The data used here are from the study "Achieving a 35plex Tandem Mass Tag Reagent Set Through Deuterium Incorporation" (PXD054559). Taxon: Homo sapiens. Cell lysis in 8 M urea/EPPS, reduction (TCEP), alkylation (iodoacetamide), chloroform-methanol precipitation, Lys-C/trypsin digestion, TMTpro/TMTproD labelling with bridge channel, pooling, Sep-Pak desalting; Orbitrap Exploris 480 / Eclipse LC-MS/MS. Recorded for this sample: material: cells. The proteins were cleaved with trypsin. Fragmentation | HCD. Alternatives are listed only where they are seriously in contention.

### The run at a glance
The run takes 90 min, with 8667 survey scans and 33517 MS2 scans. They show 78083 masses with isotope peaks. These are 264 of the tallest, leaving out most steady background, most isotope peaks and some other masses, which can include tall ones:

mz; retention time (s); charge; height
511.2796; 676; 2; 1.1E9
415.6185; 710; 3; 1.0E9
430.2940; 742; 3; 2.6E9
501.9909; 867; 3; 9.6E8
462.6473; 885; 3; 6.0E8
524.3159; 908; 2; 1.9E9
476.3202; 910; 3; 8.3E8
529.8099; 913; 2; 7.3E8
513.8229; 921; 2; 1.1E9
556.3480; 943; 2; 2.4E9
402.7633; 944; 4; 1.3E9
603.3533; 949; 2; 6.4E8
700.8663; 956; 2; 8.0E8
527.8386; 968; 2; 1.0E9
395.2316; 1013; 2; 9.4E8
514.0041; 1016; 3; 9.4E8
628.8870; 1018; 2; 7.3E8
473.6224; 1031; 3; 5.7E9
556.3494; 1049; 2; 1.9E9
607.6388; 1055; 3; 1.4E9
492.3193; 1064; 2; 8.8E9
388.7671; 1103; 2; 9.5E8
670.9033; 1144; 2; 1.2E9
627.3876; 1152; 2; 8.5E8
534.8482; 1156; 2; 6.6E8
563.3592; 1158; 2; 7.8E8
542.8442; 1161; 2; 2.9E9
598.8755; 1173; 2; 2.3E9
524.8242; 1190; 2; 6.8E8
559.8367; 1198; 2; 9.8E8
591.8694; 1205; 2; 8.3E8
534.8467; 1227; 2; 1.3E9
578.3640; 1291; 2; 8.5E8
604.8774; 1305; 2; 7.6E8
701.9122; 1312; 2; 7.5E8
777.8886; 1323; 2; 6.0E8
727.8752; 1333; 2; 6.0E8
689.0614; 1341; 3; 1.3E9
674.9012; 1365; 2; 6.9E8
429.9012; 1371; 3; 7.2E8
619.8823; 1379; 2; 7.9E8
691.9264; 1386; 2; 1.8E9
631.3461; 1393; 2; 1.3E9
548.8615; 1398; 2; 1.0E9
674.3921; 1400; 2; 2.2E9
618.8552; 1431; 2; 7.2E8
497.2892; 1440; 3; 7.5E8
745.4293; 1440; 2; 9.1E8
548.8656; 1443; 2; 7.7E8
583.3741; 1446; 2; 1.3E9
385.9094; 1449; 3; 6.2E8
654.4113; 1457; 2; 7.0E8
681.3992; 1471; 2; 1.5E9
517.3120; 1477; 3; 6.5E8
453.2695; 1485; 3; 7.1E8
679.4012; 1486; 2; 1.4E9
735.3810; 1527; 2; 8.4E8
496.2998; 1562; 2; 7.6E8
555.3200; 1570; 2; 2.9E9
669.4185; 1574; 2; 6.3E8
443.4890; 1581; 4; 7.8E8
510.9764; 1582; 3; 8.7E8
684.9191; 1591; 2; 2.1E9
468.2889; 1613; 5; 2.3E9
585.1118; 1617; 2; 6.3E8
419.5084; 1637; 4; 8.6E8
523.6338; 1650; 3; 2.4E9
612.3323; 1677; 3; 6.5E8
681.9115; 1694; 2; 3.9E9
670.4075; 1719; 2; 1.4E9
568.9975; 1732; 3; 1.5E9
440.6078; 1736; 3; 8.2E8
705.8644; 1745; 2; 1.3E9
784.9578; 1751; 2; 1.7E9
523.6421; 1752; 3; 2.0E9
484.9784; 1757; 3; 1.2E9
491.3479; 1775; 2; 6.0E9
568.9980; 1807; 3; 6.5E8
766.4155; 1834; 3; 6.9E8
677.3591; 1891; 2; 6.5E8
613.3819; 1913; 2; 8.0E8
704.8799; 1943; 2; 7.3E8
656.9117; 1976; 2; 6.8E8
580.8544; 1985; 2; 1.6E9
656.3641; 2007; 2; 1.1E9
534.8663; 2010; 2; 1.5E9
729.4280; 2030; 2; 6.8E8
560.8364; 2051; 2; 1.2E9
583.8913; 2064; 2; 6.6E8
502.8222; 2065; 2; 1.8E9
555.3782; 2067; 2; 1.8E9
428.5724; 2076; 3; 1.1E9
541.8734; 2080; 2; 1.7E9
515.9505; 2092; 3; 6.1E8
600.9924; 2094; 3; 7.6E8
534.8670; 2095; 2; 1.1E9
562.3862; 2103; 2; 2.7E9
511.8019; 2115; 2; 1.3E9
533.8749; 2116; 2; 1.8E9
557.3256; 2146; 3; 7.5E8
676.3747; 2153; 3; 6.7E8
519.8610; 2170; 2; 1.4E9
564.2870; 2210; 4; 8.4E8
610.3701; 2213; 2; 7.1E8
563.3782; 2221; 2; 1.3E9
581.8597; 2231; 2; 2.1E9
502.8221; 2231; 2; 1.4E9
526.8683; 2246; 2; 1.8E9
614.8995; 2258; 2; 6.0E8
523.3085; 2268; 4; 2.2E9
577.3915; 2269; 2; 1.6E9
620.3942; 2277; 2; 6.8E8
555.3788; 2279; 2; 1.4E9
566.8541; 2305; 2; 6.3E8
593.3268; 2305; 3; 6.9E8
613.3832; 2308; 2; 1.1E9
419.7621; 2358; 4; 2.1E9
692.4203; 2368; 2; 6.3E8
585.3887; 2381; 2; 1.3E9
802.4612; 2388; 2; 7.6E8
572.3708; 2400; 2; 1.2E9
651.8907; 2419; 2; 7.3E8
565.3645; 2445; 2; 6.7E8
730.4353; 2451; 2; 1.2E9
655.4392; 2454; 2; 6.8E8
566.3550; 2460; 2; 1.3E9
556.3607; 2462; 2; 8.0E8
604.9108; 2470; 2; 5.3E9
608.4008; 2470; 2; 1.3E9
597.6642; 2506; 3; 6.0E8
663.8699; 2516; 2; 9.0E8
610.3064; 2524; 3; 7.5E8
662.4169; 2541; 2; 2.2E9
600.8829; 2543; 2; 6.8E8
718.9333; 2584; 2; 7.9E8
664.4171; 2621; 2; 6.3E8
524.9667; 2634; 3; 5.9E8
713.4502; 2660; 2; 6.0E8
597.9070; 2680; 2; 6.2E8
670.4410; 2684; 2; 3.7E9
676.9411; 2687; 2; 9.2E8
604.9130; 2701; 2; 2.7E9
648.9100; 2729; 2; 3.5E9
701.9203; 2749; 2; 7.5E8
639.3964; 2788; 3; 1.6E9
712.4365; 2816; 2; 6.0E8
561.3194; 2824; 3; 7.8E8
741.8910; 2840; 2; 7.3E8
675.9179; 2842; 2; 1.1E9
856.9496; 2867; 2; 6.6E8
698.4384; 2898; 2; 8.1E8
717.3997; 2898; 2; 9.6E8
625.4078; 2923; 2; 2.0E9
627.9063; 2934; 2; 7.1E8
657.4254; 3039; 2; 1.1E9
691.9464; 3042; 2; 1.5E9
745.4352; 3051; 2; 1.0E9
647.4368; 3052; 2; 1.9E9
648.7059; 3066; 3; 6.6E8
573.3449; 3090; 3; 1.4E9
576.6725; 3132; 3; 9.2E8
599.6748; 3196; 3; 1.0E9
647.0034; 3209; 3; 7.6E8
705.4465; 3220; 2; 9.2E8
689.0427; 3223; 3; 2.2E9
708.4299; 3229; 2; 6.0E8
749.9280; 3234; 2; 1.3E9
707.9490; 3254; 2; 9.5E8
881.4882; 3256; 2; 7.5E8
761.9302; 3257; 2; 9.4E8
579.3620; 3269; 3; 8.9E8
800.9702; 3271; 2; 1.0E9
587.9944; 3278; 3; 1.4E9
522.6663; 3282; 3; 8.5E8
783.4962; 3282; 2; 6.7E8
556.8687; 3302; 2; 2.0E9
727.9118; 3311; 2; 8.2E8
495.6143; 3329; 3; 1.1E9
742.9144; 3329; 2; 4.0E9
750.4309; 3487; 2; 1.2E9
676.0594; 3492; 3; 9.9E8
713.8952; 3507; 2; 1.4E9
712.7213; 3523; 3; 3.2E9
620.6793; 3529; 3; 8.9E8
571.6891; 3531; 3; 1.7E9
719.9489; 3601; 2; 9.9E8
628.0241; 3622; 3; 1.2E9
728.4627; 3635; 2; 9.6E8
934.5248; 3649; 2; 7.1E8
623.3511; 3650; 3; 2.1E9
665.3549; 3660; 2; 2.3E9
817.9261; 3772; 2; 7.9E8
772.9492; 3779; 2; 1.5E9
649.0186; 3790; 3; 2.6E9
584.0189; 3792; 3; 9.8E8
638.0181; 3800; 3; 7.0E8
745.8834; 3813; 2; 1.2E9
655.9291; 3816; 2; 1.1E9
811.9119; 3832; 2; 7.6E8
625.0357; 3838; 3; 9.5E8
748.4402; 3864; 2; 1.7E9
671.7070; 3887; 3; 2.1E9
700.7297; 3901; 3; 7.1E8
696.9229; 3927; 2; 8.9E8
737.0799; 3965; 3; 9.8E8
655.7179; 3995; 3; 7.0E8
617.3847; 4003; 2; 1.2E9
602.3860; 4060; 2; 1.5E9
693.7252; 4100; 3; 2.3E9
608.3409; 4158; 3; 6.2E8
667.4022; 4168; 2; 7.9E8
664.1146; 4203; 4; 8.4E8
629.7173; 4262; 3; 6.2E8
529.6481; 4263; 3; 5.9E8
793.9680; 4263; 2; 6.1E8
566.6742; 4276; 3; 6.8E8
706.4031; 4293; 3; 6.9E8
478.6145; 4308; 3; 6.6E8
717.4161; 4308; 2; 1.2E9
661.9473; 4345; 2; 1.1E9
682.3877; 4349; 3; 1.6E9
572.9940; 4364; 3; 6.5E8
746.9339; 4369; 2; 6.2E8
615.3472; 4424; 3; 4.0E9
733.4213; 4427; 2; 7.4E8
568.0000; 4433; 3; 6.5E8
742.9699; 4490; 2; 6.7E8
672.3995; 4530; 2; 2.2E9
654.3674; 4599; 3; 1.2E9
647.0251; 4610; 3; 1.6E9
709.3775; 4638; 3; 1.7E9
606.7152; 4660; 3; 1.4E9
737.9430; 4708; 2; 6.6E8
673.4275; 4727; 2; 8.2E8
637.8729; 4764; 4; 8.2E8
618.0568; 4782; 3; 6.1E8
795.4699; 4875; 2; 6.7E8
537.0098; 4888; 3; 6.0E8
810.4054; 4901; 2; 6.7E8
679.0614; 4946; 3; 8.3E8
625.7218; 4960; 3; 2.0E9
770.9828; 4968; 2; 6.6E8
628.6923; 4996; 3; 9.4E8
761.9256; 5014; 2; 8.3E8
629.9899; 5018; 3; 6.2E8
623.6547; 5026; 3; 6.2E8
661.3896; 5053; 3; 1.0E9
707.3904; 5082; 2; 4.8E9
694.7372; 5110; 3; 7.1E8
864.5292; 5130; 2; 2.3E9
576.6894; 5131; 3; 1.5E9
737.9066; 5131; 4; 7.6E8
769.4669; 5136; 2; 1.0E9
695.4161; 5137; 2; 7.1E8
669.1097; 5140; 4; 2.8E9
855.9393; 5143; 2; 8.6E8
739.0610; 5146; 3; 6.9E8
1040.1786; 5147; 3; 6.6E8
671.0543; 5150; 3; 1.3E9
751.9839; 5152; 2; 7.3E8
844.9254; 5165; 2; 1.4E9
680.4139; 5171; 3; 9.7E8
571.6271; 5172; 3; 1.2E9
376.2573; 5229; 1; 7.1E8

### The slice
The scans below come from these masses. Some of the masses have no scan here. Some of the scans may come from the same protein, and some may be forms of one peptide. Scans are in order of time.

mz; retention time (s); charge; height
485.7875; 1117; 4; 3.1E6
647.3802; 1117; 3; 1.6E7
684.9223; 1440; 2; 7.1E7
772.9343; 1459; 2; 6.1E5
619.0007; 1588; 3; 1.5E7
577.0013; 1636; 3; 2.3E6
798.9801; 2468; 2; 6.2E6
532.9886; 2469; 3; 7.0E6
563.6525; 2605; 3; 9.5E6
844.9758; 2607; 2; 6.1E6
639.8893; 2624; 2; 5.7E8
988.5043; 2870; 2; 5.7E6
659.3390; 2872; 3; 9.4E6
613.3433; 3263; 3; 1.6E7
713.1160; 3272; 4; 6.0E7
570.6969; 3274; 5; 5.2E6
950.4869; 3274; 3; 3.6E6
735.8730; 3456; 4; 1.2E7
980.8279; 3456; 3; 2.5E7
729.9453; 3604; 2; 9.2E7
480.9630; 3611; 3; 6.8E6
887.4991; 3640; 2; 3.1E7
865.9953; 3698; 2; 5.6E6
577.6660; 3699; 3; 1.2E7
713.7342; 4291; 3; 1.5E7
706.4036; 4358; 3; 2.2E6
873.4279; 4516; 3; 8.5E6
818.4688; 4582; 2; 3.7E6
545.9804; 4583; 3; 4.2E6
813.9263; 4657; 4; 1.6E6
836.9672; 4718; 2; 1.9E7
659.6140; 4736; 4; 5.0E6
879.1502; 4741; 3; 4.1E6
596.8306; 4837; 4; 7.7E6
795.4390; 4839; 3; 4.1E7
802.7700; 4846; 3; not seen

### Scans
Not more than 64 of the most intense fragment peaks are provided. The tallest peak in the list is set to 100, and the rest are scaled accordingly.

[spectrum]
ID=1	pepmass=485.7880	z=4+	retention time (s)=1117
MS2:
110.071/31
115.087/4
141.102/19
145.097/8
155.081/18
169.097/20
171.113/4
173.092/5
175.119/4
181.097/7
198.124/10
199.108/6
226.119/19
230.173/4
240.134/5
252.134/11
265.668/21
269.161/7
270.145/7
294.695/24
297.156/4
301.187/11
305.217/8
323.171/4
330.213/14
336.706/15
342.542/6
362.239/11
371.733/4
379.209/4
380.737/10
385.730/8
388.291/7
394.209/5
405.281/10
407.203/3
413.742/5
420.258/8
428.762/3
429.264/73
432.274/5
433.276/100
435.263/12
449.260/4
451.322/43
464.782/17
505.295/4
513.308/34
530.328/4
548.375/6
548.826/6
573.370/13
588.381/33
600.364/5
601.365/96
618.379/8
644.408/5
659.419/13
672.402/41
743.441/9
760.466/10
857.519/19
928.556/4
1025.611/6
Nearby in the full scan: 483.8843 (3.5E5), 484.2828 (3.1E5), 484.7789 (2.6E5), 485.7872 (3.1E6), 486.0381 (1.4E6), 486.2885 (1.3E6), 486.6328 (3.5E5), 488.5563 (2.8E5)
Assignments: 110.071 imm. H; 141.102 internal-AP-CO; 145.097 internal-AT-CO; 155.081 internal-AT-H2O; 169.097 internal-AP; 171.113 internal-PT-CO; 173.092 internal-AT; 181.097 internal-PT-H2O; 199.108 internal-PT; 240.134 internal-APA; 252.134 internal-TAP-H2O; 270.145 internal-TAP; 294.695 y2++; 305.217 whole tag; 330.213 y3++; 342.542 y7+++; 362.239 b1; 371.733 y4-H2O++; 380.737 y4++; 405.281 a2; 407.203 internal-PTAH; 420.258 y5-H2O++; 429.264 y5++; 433.276 b2; 451.322 y1; 464.782 y6++; 513.308 y7++; 530.328 b3; 548.826 y8++; 573.370 a4; 588.381 y2; 601.365 b4; 644.408 a5; 659.419 y3; 672.402 b5; 743.441 b6; 760.466 y4; 857.519 y5; 928.556 y6; 1025.611 y7
Ranking:
1) (tmtpro)-GAPAAATAPAPTAHK(tmtpro) | 0.99
From: Histone H1.10 (H1-10, Q92522)

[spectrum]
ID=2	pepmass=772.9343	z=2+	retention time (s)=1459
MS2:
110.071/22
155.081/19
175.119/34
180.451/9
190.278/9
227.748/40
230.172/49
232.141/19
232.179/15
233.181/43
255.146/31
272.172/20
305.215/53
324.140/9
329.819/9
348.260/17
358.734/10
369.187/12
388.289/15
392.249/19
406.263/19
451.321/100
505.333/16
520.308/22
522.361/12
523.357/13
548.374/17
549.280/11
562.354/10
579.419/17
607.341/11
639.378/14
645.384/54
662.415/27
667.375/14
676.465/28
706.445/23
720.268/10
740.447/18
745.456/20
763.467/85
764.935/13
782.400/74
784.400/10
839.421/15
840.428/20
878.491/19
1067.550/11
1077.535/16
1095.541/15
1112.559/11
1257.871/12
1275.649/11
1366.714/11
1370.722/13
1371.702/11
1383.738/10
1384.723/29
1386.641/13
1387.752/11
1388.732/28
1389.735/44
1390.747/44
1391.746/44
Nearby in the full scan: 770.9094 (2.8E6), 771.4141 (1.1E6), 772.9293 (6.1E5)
Assignments: 305.215 whole tag; 406.263 b1; 451.321 y1; 505.333 y2-NH3; 520.308 b2; 522.361 y2; 639.378 a3; 667.375 b3; 706.445 y4; 745.456 y5-H2O; 763.467 y5; 782.400 b4; 839.421 b5; 878.491 y6; 1077.535 b8-NH3
Ranking:
1) (tmtpro)-TNFDGPSAK(tmtpro) | 0.99
From: EKC/KEOPS complex subunit GON7 (GON7, Q9BXV9)

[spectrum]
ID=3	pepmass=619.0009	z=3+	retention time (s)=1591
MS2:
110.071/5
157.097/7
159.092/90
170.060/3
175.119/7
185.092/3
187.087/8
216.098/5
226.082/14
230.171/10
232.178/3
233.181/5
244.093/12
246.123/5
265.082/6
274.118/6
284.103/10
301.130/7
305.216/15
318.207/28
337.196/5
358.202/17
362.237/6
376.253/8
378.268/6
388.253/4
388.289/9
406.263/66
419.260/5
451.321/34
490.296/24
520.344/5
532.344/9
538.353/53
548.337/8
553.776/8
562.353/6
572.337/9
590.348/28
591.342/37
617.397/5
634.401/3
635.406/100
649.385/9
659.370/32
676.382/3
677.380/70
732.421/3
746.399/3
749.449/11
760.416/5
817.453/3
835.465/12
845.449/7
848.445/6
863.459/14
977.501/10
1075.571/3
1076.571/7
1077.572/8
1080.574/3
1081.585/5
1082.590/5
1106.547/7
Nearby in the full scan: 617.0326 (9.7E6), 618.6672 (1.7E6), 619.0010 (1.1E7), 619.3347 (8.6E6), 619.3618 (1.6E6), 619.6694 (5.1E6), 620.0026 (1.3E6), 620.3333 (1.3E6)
Assignments: 157.097 internal-PS-CO; 159.092 imm. W; 185.092 internal-PS; 216.098 internal-NE-CO; 226.082 internal-NE-H2O; 244.093 internal-NE; 246.123 internal-SW-CO; 274.118 internal-SW; 301.130 internal-WN; 305.216 whole tag; 318.207 y3++; 378.268 a1; 406.263 b1; 451.321 y1; 520.344 y2-H2O; 538.353 y2; 562.353 a3; 572.337 b3-H2O; 590.348 b3; 617.397 y3-H2O; 635.406 y3; 649.385 a4; 659.370 b4-H2O; 677.380 b4; 732.421 y4-NH3; 749.449 y4; 835.465 a5; 845.449 b5-H2O; 863.459 b5; 977.501 b6; 1106.547 b7
Ranking:
1) (tmtpro)-TPSSWNENPSK(tmtpro) | 0.99
From: Trinucleotide repeat-containing gene 6B protein (TNRC6B, Q9UPQ9)

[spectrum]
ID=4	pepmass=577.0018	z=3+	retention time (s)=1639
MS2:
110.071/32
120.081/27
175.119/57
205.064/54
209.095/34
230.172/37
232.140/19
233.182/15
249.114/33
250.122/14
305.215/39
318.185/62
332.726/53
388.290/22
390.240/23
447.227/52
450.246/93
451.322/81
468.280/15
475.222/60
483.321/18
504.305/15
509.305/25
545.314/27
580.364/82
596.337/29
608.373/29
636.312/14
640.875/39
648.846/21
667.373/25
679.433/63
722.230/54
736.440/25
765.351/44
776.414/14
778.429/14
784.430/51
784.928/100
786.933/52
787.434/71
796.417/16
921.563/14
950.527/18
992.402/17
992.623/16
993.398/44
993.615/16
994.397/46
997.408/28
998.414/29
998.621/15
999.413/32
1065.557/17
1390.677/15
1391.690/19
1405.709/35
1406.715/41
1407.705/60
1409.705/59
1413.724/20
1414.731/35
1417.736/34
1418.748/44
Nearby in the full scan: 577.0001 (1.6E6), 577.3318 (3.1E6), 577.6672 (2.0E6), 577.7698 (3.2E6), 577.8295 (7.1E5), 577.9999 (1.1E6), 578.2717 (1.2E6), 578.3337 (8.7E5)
Assignments: 120.081 imm. F; 305.215 whole tag; 332.726 y3++; 390.240 y4++; 451.322 y1; 509.305 b2; 608.373 b3; 736.440 b4; 950.527 b6; 1065.557 b7
Ranking:
1) (tmtpro)-GFVQVDDGRK(tmtpro) | 0.90
From: Arginine--tRNA ligase, cytoplasmic (RARS1, P54136)

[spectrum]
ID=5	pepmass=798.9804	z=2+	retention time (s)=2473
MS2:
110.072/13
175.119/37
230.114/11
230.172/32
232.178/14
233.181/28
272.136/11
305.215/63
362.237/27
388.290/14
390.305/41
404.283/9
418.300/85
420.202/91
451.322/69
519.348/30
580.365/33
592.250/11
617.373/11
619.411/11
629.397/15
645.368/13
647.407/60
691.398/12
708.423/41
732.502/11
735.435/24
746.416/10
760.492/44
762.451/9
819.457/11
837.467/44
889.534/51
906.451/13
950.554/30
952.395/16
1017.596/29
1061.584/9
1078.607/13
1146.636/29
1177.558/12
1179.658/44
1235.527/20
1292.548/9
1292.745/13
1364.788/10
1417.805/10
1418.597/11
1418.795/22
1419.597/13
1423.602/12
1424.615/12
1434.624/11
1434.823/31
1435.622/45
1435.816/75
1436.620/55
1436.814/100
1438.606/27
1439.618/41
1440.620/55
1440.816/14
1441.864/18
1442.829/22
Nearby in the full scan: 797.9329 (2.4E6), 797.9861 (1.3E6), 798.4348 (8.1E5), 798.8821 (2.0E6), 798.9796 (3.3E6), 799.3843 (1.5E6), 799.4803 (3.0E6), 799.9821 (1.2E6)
Assignments: 305.215 whole tag; 390.305 a1; 418.300 b1; 451.322 y1; 519.348 b2; 580.365 y2; 619.411 a3; 629.397 b3-H2O; 647.407 b3; 691.398 y3-NH3; 708.423 y3; 760.492 b4; 819.457 y4-H2O; 837.467 y4; 889.534 b5; 950.554 y5; 1017.596 b6; 1061.584 y6-NH3; 1078.607 y6; 1146.636 b7; 1179.658 y7
Ranking:
1) (tmtpro)-ITQLEQEK(tmtpro) | 0.99
From: Suppressor APC domain-containing protein 2 (SAPCD2, Q86UD0)
Another precursor seems to contribute: (tmtpro)-GPWTC(cam)VGDMNR/2 at m/z 798.88, with 175.119 y1; 420.202 y3; 592.250 y5; 645.368 b3; 746.416 b4; 906.451 b5; 952.395 y8; 1235.527 y10

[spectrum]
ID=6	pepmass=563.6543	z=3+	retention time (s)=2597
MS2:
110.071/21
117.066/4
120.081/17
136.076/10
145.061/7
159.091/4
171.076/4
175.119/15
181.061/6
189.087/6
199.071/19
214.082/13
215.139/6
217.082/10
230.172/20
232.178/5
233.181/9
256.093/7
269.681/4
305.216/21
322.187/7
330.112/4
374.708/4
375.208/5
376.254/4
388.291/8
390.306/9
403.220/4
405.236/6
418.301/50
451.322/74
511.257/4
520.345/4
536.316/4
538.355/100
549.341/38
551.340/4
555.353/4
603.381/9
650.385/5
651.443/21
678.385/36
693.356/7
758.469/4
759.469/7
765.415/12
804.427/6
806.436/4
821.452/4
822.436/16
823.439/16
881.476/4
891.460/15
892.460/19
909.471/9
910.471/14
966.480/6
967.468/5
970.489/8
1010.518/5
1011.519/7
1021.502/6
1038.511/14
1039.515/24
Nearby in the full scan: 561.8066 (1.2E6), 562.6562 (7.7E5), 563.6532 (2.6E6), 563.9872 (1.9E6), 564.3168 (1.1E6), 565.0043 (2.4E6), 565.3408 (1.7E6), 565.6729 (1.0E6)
Assignments: 117.066 internal-SG-CO; 145.061 internal-SG; 189.087 internal-ES-CO; 199.071 internal-ES-H2O; 217.082 internal-ES; 269.681 y2++; 305.216 whole tag; 390.306 a1; 418.301 b1; 451.322 y1; 520.345 y2-H2O; 538.355 y2; 549.341 b2; 650.385 a3; 651.443 y3; 678.385 b3; 765.415 b4; 804.427 b5-H2O; 822.436 b5; 823.439 b5 13C; 881.476 a6; 891.460 b6-H2O; 909.471 b6; 1010.518 a7; 1038.511 b7
Ranking:
1) (tmtpro)-IMESGSELSK(tmtpro) | 0.99
From: CCR4-NOT transcription complex subunit 9 (CNOT9, Q92600)

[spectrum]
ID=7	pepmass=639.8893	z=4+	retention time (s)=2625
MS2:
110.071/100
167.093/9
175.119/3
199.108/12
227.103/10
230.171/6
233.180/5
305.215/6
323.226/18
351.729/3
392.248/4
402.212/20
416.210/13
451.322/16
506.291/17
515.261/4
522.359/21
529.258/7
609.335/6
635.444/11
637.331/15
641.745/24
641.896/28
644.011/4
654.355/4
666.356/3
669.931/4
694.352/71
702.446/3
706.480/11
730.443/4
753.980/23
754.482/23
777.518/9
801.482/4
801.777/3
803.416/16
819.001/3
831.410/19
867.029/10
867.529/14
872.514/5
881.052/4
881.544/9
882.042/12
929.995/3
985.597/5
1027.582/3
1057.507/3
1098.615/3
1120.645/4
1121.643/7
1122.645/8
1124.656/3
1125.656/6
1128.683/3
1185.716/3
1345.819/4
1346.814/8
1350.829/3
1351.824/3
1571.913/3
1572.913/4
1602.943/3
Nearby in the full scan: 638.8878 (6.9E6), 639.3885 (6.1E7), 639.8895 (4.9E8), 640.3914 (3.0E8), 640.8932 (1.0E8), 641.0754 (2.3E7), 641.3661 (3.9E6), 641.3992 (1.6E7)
Assignments: none made
Ranking: unassigned

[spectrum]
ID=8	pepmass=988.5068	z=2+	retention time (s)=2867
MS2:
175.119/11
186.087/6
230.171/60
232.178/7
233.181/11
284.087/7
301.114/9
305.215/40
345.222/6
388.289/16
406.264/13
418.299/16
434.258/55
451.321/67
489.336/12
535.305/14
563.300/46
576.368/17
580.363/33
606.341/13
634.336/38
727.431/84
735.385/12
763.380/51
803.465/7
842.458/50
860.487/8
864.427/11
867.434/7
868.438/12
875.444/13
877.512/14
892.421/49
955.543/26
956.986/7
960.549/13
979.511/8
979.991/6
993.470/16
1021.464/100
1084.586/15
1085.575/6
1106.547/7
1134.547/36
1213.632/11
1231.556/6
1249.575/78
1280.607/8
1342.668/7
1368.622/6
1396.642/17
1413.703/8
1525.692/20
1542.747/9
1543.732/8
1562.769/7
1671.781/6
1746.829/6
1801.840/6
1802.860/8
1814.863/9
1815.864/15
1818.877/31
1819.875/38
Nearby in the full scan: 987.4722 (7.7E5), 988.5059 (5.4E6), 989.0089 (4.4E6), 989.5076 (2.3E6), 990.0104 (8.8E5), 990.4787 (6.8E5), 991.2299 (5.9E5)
Assignments: 305.215 whole tag; 406.264 a1; 434.258 b1; 451.321 y1; 535.305 a2; 563.300 b2; 580.363 y2; 606.341 a3; 634.336 b3; 727.431 y3; 735.385 a4; 763.380 b4; 842.458 y4; 864.427 a5; 892.421 b5; 955.543 y5; 979.991 precursor-NH3++; 993.470 a6; 1021.464 b6; 1084.586 y6; 1106.547 a7; 1134.547 b7; 1213.632 y7; 1231.556 b8-H2O; 1249.575 b8; 1342.668 y8; 1396.642 b9; 1413.703 y9; 1525.692 b10; 1542.747 y10
Ranking:
1) (tmtpro)-EEAEEEIDFEK(tmtpro) | 0.99
From: Superkiller complex protein 2 (SKIC2, Q15477)

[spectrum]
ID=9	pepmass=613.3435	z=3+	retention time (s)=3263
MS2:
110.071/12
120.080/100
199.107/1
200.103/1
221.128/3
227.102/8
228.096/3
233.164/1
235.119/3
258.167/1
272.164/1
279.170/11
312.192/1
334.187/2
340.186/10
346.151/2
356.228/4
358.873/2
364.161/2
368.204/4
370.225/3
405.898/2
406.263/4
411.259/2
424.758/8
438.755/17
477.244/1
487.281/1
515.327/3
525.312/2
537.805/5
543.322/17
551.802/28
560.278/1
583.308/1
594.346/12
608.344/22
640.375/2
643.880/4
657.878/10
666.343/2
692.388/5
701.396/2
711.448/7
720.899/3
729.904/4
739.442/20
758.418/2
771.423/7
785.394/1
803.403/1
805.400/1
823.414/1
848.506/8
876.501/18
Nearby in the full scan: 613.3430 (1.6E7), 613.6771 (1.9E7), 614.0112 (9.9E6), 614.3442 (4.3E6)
Assignments: 110.071 imm. H; 120.080 imm. F; 199.107 internal-PE-CO; 227.102 internal-PE; 235.119 internal-HP; 272.164 b2++; 279.170 y2; 334.187 internal-HPV; 340.186 internal-PEL; 346.151 internal-HPE-H2O; 364.161 internal-HPE; 370.225 b4++; 406.263 b1; 438.755 b5++; 477.244 internal-HPEL; 487.281 b6++; 515.327 a2; 525.312 b2-H2O; 543.322 b2; 551.802 b7++; 583.308 internal-PELVSG; 608.344 b8++; 640.375 b3; 657.878 b9++; 692.388 b10-H2O++; 701.396 b10++; 711.448 a4; 720.899 b11-H2O++; 729.904 b11++; 739.442 b4; 771.423 b12-H2O++; 848.506 a5; 876.501 b5
Ranking:
1) (tmtpro)-THPVHPELVSGTFL | 0.99
From: DNA replication licensing factor MCM6 (MCM6, Q14566)

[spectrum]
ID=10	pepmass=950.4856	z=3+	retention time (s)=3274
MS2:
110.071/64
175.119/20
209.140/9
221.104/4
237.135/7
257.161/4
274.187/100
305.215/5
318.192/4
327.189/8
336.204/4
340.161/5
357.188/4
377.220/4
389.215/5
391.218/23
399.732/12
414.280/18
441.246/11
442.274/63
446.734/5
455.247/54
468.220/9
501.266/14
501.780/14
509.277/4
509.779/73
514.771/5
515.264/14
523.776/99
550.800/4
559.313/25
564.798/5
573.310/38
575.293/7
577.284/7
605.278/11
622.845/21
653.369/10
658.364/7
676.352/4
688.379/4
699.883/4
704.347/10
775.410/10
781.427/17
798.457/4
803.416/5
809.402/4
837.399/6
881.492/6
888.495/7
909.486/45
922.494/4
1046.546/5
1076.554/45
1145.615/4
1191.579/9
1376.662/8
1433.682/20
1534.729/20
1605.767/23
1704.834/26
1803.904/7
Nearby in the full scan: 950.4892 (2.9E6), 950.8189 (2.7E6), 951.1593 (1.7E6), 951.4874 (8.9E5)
Assignments: 110.071 imm. H; 175.119 y1; 209.140 internal-HV-CO; 237.135 internal-HV; 257.161 y2-NH3; 274.187 y2; 305.215 whole tag; 327.189 b3++; 336.204 internal-HVV; 340.161 internal-PNQ; 389.215 y3; 391.218 b4++; 414.280 a1; 442.274 b1; 446.734 b5-NH3++; 455.247 b5++; 468.220 internal-PNQQ; 501.266 y8-H2O++; 514.771 b6-H2O++; 515.264 b6-NH3++; 523.776 b6++; 564.798 b7-NH3++; 573.310 b7++; 575.293 y4; 605.278 internal-PNQQH; 622.845 b8++; 653.369 b3; 658.364 b9++; 688.379 y5; 699.883 b10-H2O++; 704.347 internal-PNQQHV; 775.410 y6; 781.427 b4; 881.492 a5; 888.495 y7; 909.486 b5; 1046.546 b6; 1076.554 y9; 1145.615 b7; 1191.579 y10; 1376.662 y12; 1433.682 y13; 1534.729 y14; 1605.767 y15; 1704.834 y16; 1803.904 y17
Ranking:
1) (tmtpro)-HPNQQHVVATGGQDGMLSIWDVR | 0.99
From: Nucleoporin Nup43 (NUP43, Q8NFH3)

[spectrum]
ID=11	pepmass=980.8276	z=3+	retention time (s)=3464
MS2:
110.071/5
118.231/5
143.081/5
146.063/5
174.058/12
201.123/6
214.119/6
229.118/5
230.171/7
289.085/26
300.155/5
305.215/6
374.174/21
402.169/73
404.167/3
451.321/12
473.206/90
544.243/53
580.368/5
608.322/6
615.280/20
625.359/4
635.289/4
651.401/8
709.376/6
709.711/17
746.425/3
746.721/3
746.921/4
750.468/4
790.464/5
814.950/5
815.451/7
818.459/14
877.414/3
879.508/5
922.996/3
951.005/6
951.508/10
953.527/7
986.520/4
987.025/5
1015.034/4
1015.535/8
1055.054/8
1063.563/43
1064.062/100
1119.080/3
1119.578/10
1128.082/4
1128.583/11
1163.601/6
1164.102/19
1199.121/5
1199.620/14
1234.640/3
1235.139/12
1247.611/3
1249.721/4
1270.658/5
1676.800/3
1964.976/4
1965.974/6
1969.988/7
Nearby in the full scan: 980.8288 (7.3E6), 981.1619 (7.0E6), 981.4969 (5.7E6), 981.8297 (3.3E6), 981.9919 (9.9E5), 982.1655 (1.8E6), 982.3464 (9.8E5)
Assignments: 110.071 imm. H; 143.081 internal-AA; 146.063 a1; 174.058 b1; 201.123 internal-DL-CO; 214.119 internal-AAA; 229.118 internal-DL; 289.085 b2; 300.155 internal-DLA; 305.215 whole tag; 374.174 a3; 402.169 b3; 451.321 y1; 473.206 b4; 544.243 b5; 580.368 y2; 615.280 b6; 625.359 y8++; 651.401 y3; 746.425 y10++; 746.921 y10++ 13C; 750.468 y4; 814.950 y11++; 815.451 y11++ 13C; 879.508 y5; 951.005 y14++; 951.508 y14++ 13C; 986.520 y15++; 987.025 y15++ 13C; 1015.034 y16++; 1015.535 y16++ 13C; 1055.054 y17-NH3++; 1063.563 y17++; 1064.062 y17++ 13C; 1119.080 y18-H2O++; 1119.578 y18-NH3++; 1128.082 y18++; 1128.583 y18++ 13C; 1163.601 y19++; 1199.121 y20++; 1199.620 y20++ 13C; 1234.640 y21++
Ranking:
1) (ac)-MDLAAAAEPGAGSQHLEVRDEVAEK(tmtpro) | 0.99
From: DNA replication licensing factor MCM6 (MCM6, Q14566)

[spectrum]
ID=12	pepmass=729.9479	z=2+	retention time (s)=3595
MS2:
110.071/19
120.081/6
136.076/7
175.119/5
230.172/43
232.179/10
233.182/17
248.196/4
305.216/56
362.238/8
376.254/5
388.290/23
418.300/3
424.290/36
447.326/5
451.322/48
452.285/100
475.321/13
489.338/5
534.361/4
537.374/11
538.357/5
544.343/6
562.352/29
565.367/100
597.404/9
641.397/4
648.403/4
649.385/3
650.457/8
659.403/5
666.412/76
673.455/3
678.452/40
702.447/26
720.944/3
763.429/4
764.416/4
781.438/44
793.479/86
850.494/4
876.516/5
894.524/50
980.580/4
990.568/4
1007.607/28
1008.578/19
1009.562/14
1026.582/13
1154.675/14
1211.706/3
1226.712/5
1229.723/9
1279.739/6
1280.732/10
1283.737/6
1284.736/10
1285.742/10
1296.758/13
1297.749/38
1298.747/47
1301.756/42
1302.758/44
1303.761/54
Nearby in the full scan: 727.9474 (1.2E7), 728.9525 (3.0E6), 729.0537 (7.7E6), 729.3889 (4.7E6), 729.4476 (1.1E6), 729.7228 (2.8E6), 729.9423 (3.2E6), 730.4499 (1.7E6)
Assignments: 120.081 imm. F; 305.216 whole tag; 424.290 a1; 451.322 y1; 452.285 b1; 534.361 y2-H2O; 537.374 a2; 565.367 b2; 648.403 y3-H2O; 649.385 y3-NH3; 650.457 a3; 666.412 y3; 678.452 b3; 720.944 precursor-H2O++; 763.429 y4-H2O; 764.416 y4-NH3; 781.438 y4; 793.479 b4; 876.516 y5-H2O; 894.524 y5; 980.580 a6; 990.568 b6-H2O; 1007.607 y6; 1008.578 b6
Ranking:
1) (tmtpro)-FIIDNTK(tmtpro) | 0.80
2) other | 0.20

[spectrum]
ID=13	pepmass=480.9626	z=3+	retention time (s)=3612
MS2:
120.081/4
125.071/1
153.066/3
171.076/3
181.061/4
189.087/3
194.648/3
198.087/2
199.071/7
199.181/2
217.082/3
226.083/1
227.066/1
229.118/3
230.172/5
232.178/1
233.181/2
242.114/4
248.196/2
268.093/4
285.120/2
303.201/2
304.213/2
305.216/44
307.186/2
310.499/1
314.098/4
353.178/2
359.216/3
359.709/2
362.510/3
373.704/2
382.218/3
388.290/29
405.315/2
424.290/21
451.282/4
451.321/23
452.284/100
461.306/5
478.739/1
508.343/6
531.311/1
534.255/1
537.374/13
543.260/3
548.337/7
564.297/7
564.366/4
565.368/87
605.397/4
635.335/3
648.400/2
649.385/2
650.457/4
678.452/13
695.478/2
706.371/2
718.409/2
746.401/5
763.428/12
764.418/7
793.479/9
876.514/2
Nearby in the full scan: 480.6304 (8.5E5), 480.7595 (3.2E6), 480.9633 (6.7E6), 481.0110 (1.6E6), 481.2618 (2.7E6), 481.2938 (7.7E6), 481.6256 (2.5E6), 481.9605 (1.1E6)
Assignments: 120.081 imm. F; 171.076 internal-DT(-h2o)-CO; 181.061 internal-DT(-h2o)-H2O; 198.087 internal-T(-h2o)N; 199.071 internal-DT(-h2o); 229.118 internal-LD; 305.216 whole tag; 373.704 y4-NH3++; 382.218 y4++; 424.290 a1; 451.321 y1; 452.284 b1; 537.374 a2; 548.337 y2-NH3; 565.368 b2; 648.400 y3; 650.457 a3; 678.452 b3; 746.401 y4-NH3; 763.428 y4; 793.479 b4; 876.514 b5
Ranking:
1) (tmtpro)-FLLDT(-h2o)NK(tmtpro) | 0.85
2) other | 0.15
From: DNA replication licensing factor MCM6 (MCM6, Q14566)

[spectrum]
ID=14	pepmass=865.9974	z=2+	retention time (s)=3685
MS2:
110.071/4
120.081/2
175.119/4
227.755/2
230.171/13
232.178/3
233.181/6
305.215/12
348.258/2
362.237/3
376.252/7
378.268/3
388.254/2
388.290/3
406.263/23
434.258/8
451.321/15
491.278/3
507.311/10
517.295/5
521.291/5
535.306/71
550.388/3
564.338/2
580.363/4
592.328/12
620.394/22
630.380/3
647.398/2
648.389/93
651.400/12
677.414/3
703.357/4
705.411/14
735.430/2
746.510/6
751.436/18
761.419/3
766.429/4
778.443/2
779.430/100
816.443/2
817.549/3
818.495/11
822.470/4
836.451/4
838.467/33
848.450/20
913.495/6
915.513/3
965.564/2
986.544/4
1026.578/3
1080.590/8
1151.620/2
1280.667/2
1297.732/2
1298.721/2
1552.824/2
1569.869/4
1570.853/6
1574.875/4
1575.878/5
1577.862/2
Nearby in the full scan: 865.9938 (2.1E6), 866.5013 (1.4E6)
Assignments: 120.081 imm. F; 305.215 whole tag; 406.263 a1; 434.258 b1; 451.321 y1; 521.291 b2; 580.363 y2; 592.328 b3; 651.400 y3; 677.414 a4; 705.411 b4; 766.429 y4; 818.495 b5; 913.495 y5; 965.564 b6; 1026.578 y6; 1080.590 b7; 1151.620 b8; 1280.667 b9; 1297.732 y9
Ranking:
1) (tmtpro)-ESALLFDAEK(tmtpro) | 0.99
From: Endoplasmic reticulum aminopeptidase 1 (ERAP1, Q9NZ08)

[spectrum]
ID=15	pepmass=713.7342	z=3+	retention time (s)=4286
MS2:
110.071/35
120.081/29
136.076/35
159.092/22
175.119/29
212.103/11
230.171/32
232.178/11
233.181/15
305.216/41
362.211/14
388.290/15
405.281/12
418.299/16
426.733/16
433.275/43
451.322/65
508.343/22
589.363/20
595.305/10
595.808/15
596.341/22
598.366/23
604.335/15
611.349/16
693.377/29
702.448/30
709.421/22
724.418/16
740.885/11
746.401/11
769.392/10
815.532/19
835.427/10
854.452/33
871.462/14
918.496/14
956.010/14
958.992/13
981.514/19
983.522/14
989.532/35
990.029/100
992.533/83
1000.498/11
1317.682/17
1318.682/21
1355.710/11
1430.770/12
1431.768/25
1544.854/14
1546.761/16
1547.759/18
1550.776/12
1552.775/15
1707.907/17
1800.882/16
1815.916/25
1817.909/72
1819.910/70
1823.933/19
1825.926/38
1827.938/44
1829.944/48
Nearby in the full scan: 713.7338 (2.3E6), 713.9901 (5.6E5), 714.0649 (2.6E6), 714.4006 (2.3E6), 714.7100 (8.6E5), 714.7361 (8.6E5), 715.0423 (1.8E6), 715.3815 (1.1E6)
Assignments: 136.076 imm. Y; 305.216 whole tag; 405.281 a1; 433.275 b1; 451.322 y1; 508.343 y2; 596.341 b2; 709.421 b3; 724.418 y4; 1317.682 y9; 1318.682 y9 13C; 1430.770 y10
Ranking:
1) (tmtpro)-QYIISEELISEGK(tmtpro) and a sodium ion in place of a proton (+21.982 Da), position not fixed by the fragments | 0.90
From: ADP-sugar pyrophosphatase (NUDT5, Q9UKK9)

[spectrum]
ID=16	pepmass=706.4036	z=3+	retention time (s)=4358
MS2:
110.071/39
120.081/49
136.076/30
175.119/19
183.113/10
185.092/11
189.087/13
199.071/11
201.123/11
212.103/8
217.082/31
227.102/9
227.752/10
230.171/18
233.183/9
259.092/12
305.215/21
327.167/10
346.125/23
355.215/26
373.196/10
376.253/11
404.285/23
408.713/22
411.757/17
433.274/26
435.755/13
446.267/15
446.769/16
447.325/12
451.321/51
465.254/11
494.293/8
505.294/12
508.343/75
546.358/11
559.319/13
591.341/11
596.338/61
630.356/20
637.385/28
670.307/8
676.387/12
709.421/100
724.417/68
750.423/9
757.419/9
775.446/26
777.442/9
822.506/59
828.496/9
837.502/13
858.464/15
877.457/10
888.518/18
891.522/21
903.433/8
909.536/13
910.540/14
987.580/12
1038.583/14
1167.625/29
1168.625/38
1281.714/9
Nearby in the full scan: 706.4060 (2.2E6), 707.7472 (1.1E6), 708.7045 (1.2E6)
Against scan 15, the neutral mass is about 21.99 Da lighter. Shared peaks include that scan's b1, b2, b3, y1, y2 and y4.
Assignments: 136.076 imm. Y; 183.113 internal-IS-H2O; 189.087 internal-SE-CO; 199.071 internal-SE-H2O; 201.123 internal-IS; 217.082 internal-SE; 259.092 internal-EE; 305.215 whole tag; 346.125 internal-SEE; 433.274 b1; 451.321 y1; 508.343 y2; 596.338 b2; 637.385 y3; 709.421 b3; 724.417 y4; 822.506 b4; 837.502 y5; 891.522 b5-H2O; 909.536 b5; 910.540 b5 13C; 1038.583 b6; 1167.625 b7; 1168.625 b7 13C
Ranking:
1) (tmtpro)-QYIISEELISEGK(tmtpro) | 0.99
From: ADP-sugar pyrophosphatase (NUDT5, Q9UKK9)

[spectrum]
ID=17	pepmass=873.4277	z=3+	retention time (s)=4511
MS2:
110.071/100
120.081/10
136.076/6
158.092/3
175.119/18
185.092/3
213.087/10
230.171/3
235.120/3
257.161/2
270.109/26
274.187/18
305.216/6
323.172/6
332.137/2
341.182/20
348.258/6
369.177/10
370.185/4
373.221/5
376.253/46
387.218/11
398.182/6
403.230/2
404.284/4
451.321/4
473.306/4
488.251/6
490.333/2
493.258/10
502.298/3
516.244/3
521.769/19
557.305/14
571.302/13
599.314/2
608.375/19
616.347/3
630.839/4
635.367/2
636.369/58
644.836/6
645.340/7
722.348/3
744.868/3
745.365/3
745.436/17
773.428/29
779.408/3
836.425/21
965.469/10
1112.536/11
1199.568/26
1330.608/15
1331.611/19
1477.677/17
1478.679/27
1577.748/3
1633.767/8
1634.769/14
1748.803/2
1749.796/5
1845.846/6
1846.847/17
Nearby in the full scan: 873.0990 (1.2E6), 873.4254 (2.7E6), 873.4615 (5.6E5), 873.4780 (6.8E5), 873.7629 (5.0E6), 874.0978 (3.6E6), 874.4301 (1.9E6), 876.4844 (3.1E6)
Assignments: 110.071 imm. H; 120.081 imm. F; 136.076 imm. Y; 158.092 y1-NH3; 175.119 y1; 185.092 internal-PD-CO; 213.087 internal-PD; 235.120 internal-HP; 257.161 y2-NH3; 270.109 internal-PDG; 274.187 y2; 305.216 whole tag; 348.258 a1; 369.177 internal-PDGV; 376.253 b1; 387.218 b4++; 398.182 internal-PYH; 403.230 y3; 473.306 b2; 493.258 b6++; 502.298 y4; 516.244 internal-PDGVF; 521.769 b7++; 571.302 b8++; 599.314 y5-NH3; 608.375 a3; 616.347 y5; 636.369 b3; 644.836 b9++; 645.340 b9++ 13C; 744.868 b11-H2O++; 745.365 b11-H2O++ 13C; 745.436 a4; 773.428 b4; 779.408 y6; 836.425 y7; 965.469 y8; 1112.536 y9; 1199.568 y10; 1330.608 y11; 1331.611 y11 13C; 1477.677 y12; 1478.679 y12 13C; 1633.767 y14; 1634.769 y14 13C; 1748.803 y15; 1845.846 y16
Ranking:
1) (tmtpro)-APYHPDGVFMSFEGYNVEVR | 0.99
From: D-glucuronyl C5-epimerase (GLCE, O94923)

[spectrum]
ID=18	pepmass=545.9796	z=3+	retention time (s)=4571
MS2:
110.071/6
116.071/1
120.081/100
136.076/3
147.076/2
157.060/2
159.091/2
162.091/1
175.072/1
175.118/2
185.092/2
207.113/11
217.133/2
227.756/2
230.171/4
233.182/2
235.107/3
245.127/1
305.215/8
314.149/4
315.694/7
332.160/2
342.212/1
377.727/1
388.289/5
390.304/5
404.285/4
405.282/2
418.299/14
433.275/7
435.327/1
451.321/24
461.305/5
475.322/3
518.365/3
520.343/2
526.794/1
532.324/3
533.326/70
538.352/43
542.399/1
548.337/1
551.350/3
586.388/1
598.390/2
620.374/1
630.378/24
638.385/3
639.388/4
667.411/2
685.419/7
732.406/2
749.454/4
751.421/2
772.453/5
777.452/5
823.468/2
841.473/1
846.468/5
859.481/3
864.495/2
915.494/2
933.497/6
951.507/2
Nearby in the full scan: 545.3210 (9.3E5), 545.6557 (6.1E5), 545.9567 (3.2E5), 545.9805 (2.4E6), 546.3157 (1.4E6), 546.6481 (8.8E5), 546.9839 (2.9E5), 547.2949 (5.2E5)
Assignments: 120.081 imm. F; 147.076 internal-SS-CO; 157.060 internal-SS-H2O; 175.072 internal-SS; 207.113 internal-FS-CO; 217.133 internal-PF-CO; 235.107 internal-FS; 245.127 internal-PF; 305.215 whole tag; 314.149 internal-PFS-H2O; 332.160 internal-PFS; 377.727 y4-H2O++; 390.304 a1; 418.299 b1; 451.321 y1; 520.343 y2-H2O; 533.326 b2; 538.352 y2; 630.378 b3; 667.411 y3-H2O; 685.419 y3; 749.454 a4; 772.453 y4; 777.452 b4; 841.473 y5-H2O; 846.468 b5-H2O; 859.481 y5; 933.497 b6-H2O; 951.507 b6
Ranking:
1) (tmtpro)-LDPFSSFSK(tmtpro) | 0.99
From: Protein CASP (CUX1, Q13948)

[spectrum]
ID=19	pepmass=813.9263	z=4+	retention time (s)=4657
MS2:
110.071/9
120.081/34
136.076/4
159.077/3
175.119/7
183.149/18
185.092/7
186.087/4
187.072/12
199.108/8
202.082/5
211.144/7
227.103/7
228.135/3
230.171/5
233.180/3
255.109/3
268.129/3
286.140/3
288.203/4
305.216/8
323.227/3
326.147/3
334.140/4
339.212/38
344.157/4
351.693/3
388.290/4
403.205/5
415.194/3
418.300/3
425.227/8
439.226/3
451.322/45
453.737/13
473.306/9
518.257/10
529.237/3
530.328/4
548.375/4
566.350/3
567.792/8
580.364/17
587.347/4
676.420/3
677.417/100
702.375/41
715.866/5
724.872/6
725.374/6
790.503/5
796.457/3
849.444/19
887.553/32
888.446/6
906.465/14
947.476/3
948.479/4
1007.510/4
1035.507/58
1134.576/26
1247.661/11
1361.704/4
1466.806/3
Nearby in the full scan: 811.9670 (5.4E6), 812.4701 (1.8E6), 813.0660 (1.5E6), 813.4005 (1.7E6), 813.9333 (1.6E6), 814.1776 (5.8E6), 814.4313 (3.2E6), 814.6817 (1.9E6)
Assignments: 120.081 imm. F; 159.077 internal-SA; 183.149 internal-PL-CO; 186.087 internal-AN; 187.072 internal-GE; 199.108 internal-EP-CO; 202.082 internal-NS; 211.144 internal-PL; 227.103 internal-EP; 228.135 internal-LN; 268.129 internal-GEV-H2O; 286.140 internal-GEV; 305.216 whole tag; 334.140 internal-FGE; 339.212 y3++; 344.157 internal-NSAA; 451.322 y1; 473.306 b2; 530.328 b3; 580.364 y2; 587.347 b4; 677.417 y3; 702.375 b5; 790.503 y4; 849.444 b6; 887.553 y5; 906.465 b7; 1007.510 a8; 1035.507 b8; 1134.576 b9; 1247.661 b10; 1361.704 b11
Ranking:
1) (tmtpro)-PAGGDFGEVLNSAANASATTTEPLPEK(tmtpro) | 0.99
From: Tumor protein D52 (TPD52, P55327)

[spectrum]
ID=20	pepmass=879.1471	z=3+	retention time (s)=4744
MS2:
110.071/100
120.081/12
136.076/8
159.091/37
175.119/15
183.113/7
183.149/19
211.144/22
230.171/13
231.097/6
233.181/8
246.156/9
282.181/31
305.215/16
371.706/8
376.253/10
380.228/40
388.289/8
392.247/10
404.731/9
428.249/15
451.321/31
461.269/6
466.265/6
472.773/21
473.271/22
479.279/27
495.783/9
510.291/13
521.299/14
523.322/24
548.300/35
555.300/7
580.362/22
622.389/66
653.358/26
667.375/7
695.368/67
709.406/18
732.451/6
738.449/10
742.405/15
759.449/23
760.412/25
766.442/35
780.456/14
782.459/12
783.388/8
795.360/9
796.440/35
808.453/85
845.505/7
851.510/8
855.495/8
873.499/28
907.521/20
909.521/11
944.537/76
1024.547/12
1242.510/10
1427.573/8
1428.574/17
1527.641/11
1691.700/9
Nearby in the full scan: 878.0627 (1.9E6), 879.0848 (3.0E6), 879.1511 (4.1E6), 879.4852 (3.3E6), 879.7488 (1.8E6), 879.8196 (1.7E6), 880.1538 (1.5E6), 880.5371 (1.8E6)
Assignments: 282.181 internal-IAP; 305.215 whole tag; 392.247 b1; 451.321 y1; 461.269 b2-H2O; 466.265 internal-PPSIA; 479.279 b2; 510.291 internal-PLALD; 548.300 y7++; 580.362 y2; 709.406 y3; 742.405 b5-H2O; 760.412 b5; 796.440 y4; 845.505 a6; 855.495 b6-H2O; 873.499 b6; 909.521 y5; 944.537 b7; 1024.547 y6
Ranking:
1) (tmtpro)-SSPPSIAPLALDSADLSEEK(tmtpro) | 0.99
From: Eukaryotic translation initiation factor 2D (EIF2D, P41214)
Another precursor seems to contribute: (tmtpro)-AFVHWYVGEGMEEGEFSEAR/3 at m/z 878.75, with 175.119 y1; 246.156 y2; 523.322 b2; 622.389 b3; 759.449 b4; 795.360 y7; 1427.573 y13

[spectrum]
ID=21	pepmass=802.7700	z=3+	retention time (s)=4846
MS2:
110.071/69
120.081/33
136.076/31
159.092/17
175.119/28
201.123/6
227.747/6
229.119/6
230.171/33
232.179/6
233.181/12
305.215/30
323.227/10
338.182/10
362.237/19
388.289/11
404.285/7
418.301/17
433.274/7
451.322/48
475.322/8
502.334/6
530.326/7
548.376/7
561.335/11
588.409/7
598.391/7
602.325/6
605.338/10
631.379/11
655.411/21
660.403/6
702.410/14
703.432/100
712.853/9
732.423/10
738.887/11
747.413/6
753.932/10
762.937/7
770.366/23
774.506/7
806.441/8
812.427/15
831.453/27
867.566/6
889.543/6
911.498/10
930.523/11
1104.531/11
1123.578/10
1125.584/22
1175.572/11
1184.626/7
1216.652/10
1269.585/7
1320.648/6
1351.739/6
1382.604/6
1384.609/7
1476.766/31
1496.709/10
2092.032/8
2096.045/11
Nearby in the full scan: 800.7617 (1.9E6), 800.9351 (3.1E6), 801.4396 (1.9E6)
Assignments: 120.081 imm. F; 136.076 imm. Y; 305.215 whole tag; 362.237 b1; 451.322 y1; 502.334 a3; 530.326 b3; 598.391 y2; 631.379 b4; 655.411 y3; 702.410 b5; 738.887 y10++; 831.453 b6; 867.566 y5; 930.523 b7; 1216.652 y8; 1476.766 y10
Ranking:
1) (tmtpro)-GPATAEVPYPDDLVGFK(tmtpro) and a sodium ion in place of a proton (+21.982 Da), position not fixed by the fragments | 0.90
From: Superkiller complex protein 2 (SKIC2, Q15477)

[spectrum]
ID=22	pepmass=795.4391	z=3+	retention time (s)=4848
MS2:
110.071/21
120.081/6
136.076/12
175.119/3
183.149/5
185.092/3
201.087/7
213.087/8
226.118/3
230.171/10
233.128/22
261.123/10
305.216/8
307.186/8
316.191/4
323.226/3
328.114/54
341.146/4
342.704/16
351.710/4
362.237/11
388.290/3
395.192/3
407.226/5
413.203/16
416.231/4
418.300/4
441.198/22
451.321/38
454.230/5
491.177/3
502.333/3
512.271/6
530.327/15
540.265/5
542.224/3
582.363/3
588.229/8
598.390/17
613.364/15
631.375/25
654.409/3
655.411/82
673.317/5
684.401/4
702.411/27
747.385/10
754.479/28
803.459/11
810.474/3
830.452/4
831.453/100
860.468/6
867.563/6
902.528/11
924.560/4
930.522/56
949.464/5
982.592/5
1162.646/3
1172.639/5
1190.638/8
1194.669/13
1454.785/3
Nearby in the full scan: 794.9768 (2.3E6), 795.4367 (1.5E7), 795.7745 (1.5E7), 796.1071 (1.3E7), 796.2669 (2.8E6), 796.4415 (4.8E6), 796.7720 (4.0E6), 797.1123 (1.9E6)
Against scan 21, the neutral mass is about 21.99 Da lighter. Shared peaks include that scan's b4, b5, b6, b7, y1, y2, y3 and y5. Moved by the same mass: that scan's y8 to 1194.669, y10 to 1454.785.
Assignments: 120.081 imm. F; 136.076 imm. Y; 185.092 internal-PD-CO; 201.087 internal-AE; 213.087 internal-PD; 233.128 internal-PY-CO; 261.123 internal-PY; 305.216 whole tag; 328.114 internal-PDD; 362.237 b1; 441.198 internal-PDDL; 451.321 y1; 491.177 internal-YPDD; 502.333 a3; 530.327 b3; 540.265 internal-PDDLV; 588.229 internal-PYPDD; 598.390 y2; 613.364 b4-H2O; 631.375 b4; 655.411 y3; 684.401 b5-H2O; 702.411 b5; 754.479 y4; 803.459 a6; 831.453 b6; 867.563 y5; 902.528 a7; 930.522 b7; 982.592 y6; 1162.646 a9; 1172.639 b9-H2O; 1190.638 b9; 1194.669 y8; 1454.785 y10
Ranking:
1) (tmtpro)-GPATAEVPYPDDLVGFK(tmtpro) | 0.99
From: Superkiller complex protein 2 (SKIC2, Q15477)

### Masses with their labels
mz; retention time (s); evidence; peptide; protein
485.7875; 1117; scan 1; (tmtpro)-GAPAAATAPAPTAHK(tmtpro); H1-10
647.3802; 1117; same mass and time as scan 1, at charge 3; (tmtpro)-GAPAAATAPAPTAHK(tmtpro); H1-10
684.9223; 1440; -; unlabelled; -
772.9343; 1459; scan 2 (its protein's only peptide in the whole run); (tmtpro)-TNFDGPSAK(tmtpro); GON7 (rests on one peptide)
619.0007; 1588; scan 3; (tmtpro)-TPSSWNENPSK(tmtpro); TNRC6B
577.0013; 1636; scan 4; (tmtpro)-GFVQVDDGRK(tmtpro); RARS1
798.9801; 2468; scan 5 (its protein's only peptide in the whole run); (tmtpro)-ITQLEQEK(tmtpro); SAPCD2 (rests on one peptide)
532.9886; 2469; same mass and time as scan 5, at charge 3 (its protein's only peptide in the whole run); (tmtpro)-ITQLEQEK(tmtpro); SAPCD2 (rests on one peptide)
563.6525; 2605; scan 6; (tmtpro)-IMESGSELSK(tmtpro); CNOT9
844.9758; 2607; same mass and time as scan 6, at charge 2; (tmtpro)-IMESGSELSK(tmtpro); CNOT9
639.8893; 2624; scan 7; unlabelled; -
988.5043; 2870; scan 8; (tmtpro)-EEAEEEIDFEK(tmtpro); SKIC2
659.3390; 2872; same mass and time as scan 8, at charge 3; (tmtpro)-EEAEEEIDFEK(tmtpro); SKIC2
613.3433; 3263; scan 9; (tmtpro)-THPVHPELVSGTFL; MCM6
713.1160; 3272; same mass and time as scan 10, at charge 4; (tmtpro)-HPNQQHVVATGGQDGMLSIWDVR; NUP43
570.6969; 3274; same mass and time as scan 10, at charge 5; (tmtpro)-HPNQQHVVATGGQDGMLSIWDVR; NUP43
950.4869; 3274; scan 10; (tmtpro)-HPNQQHVVATGGQDGMLSIWDVR; NUP43
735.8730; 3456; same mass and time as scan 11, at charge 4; (ac)-MDLAAAAEPGAGSQHLEVRDEVAEK(tmtpro); MCM6
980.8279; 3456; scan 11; (ac)-MDLAAAAEPGAGSQHLEVRDEVAEK(tmtpro); MCM6
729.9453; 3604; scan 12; (tmtpro)-FIIDNTK(tmtpro) (uncertain); -
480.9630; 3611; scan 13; (tmtpro)-FLLDT(-h2o)NK(tmtpro); MCM6
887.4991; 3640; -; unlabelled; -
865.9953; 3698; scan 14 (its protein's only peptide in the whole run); (tmtpro)-ESALLFDAEK(tmtpro); ERAP1 (rests on one peptide)
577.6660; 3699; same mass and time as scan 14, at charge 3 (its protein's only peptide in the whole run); (tmtpro)-ESALLFDAEK(tmtpro); ERAP1 (rests on one peptide)
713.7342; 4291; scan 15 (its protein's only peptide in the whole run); (tmtpro)-QYIISEELISEGK(tmtpro) + a sodium ion in place of a proton (+21.982 Da) (site open); NUDT5 (rests on one peptide)
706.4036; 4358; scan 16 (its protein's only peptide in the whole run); (tmtpro)-QYIISEELISEGK(tmtpro); NUDT5 (rests on one peptide)
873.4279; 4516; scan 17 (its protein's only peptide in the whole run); (tmtpro)-APYHPDGVFMSFEGYNVEVR; GLCE (rests on one peptide)
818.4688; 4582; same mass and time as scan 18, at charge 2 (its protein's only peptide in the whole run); (tmtpro)-LDPFSSFSK(tmtpro); CUX1 (rests on one peptide)
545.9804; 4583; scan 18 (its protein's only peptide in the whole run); (tmtpro)-LDPFSSFSK(tmtpro); CUX1 (rests on one peptide)
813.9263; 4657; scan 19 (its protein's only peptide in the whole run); (tmtpro)-PAGGDFGEVLNSAANASATTTEPLPEK(tmtpro); TPD52 (rests on one peptide)
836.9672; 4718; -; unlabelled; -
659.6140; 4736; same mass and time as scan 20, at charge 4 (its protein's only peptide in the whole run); (tmtpro)-SSPPSIAPLALDSADLSEEK(tmtpro); EIF2D (rests on one peptide)
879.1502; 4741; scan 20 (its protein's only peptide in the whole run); (tmtpro)-SSPPSIAPLALDSADLSEEK(tmtpro); EIF2D (rests on one peptide)
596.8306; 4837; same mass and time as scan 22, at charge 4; (tmtpro)-GPATAEVPYPDDLVGFK(tmtpro); SKIC2
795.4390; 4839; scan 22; (tmtpro)-GPATAEVPYPDDLVGFK(tmtpro); SKIC2
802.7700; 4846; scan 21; (tmtpro)-GPATAEVPYPDDLVGFK(tmtpro) plus a sodium ion in place of a proton (+21.982 Da), site not determined; SKIC2

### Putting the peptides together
- Scans 8, 21 and 22: 2 peptides of Superkiller complex protein 2 (SKIC2, Q15477). These scans cover residues 171-181 and 889-905 of its 1246 residues.
- Scans 9, 11 and 13: 3 peptides of DNA replication licensing factor MCM6 (MCM6, Q14566). These scans cover residues 1-25, 144-157 and 191-197 of its 821 residues.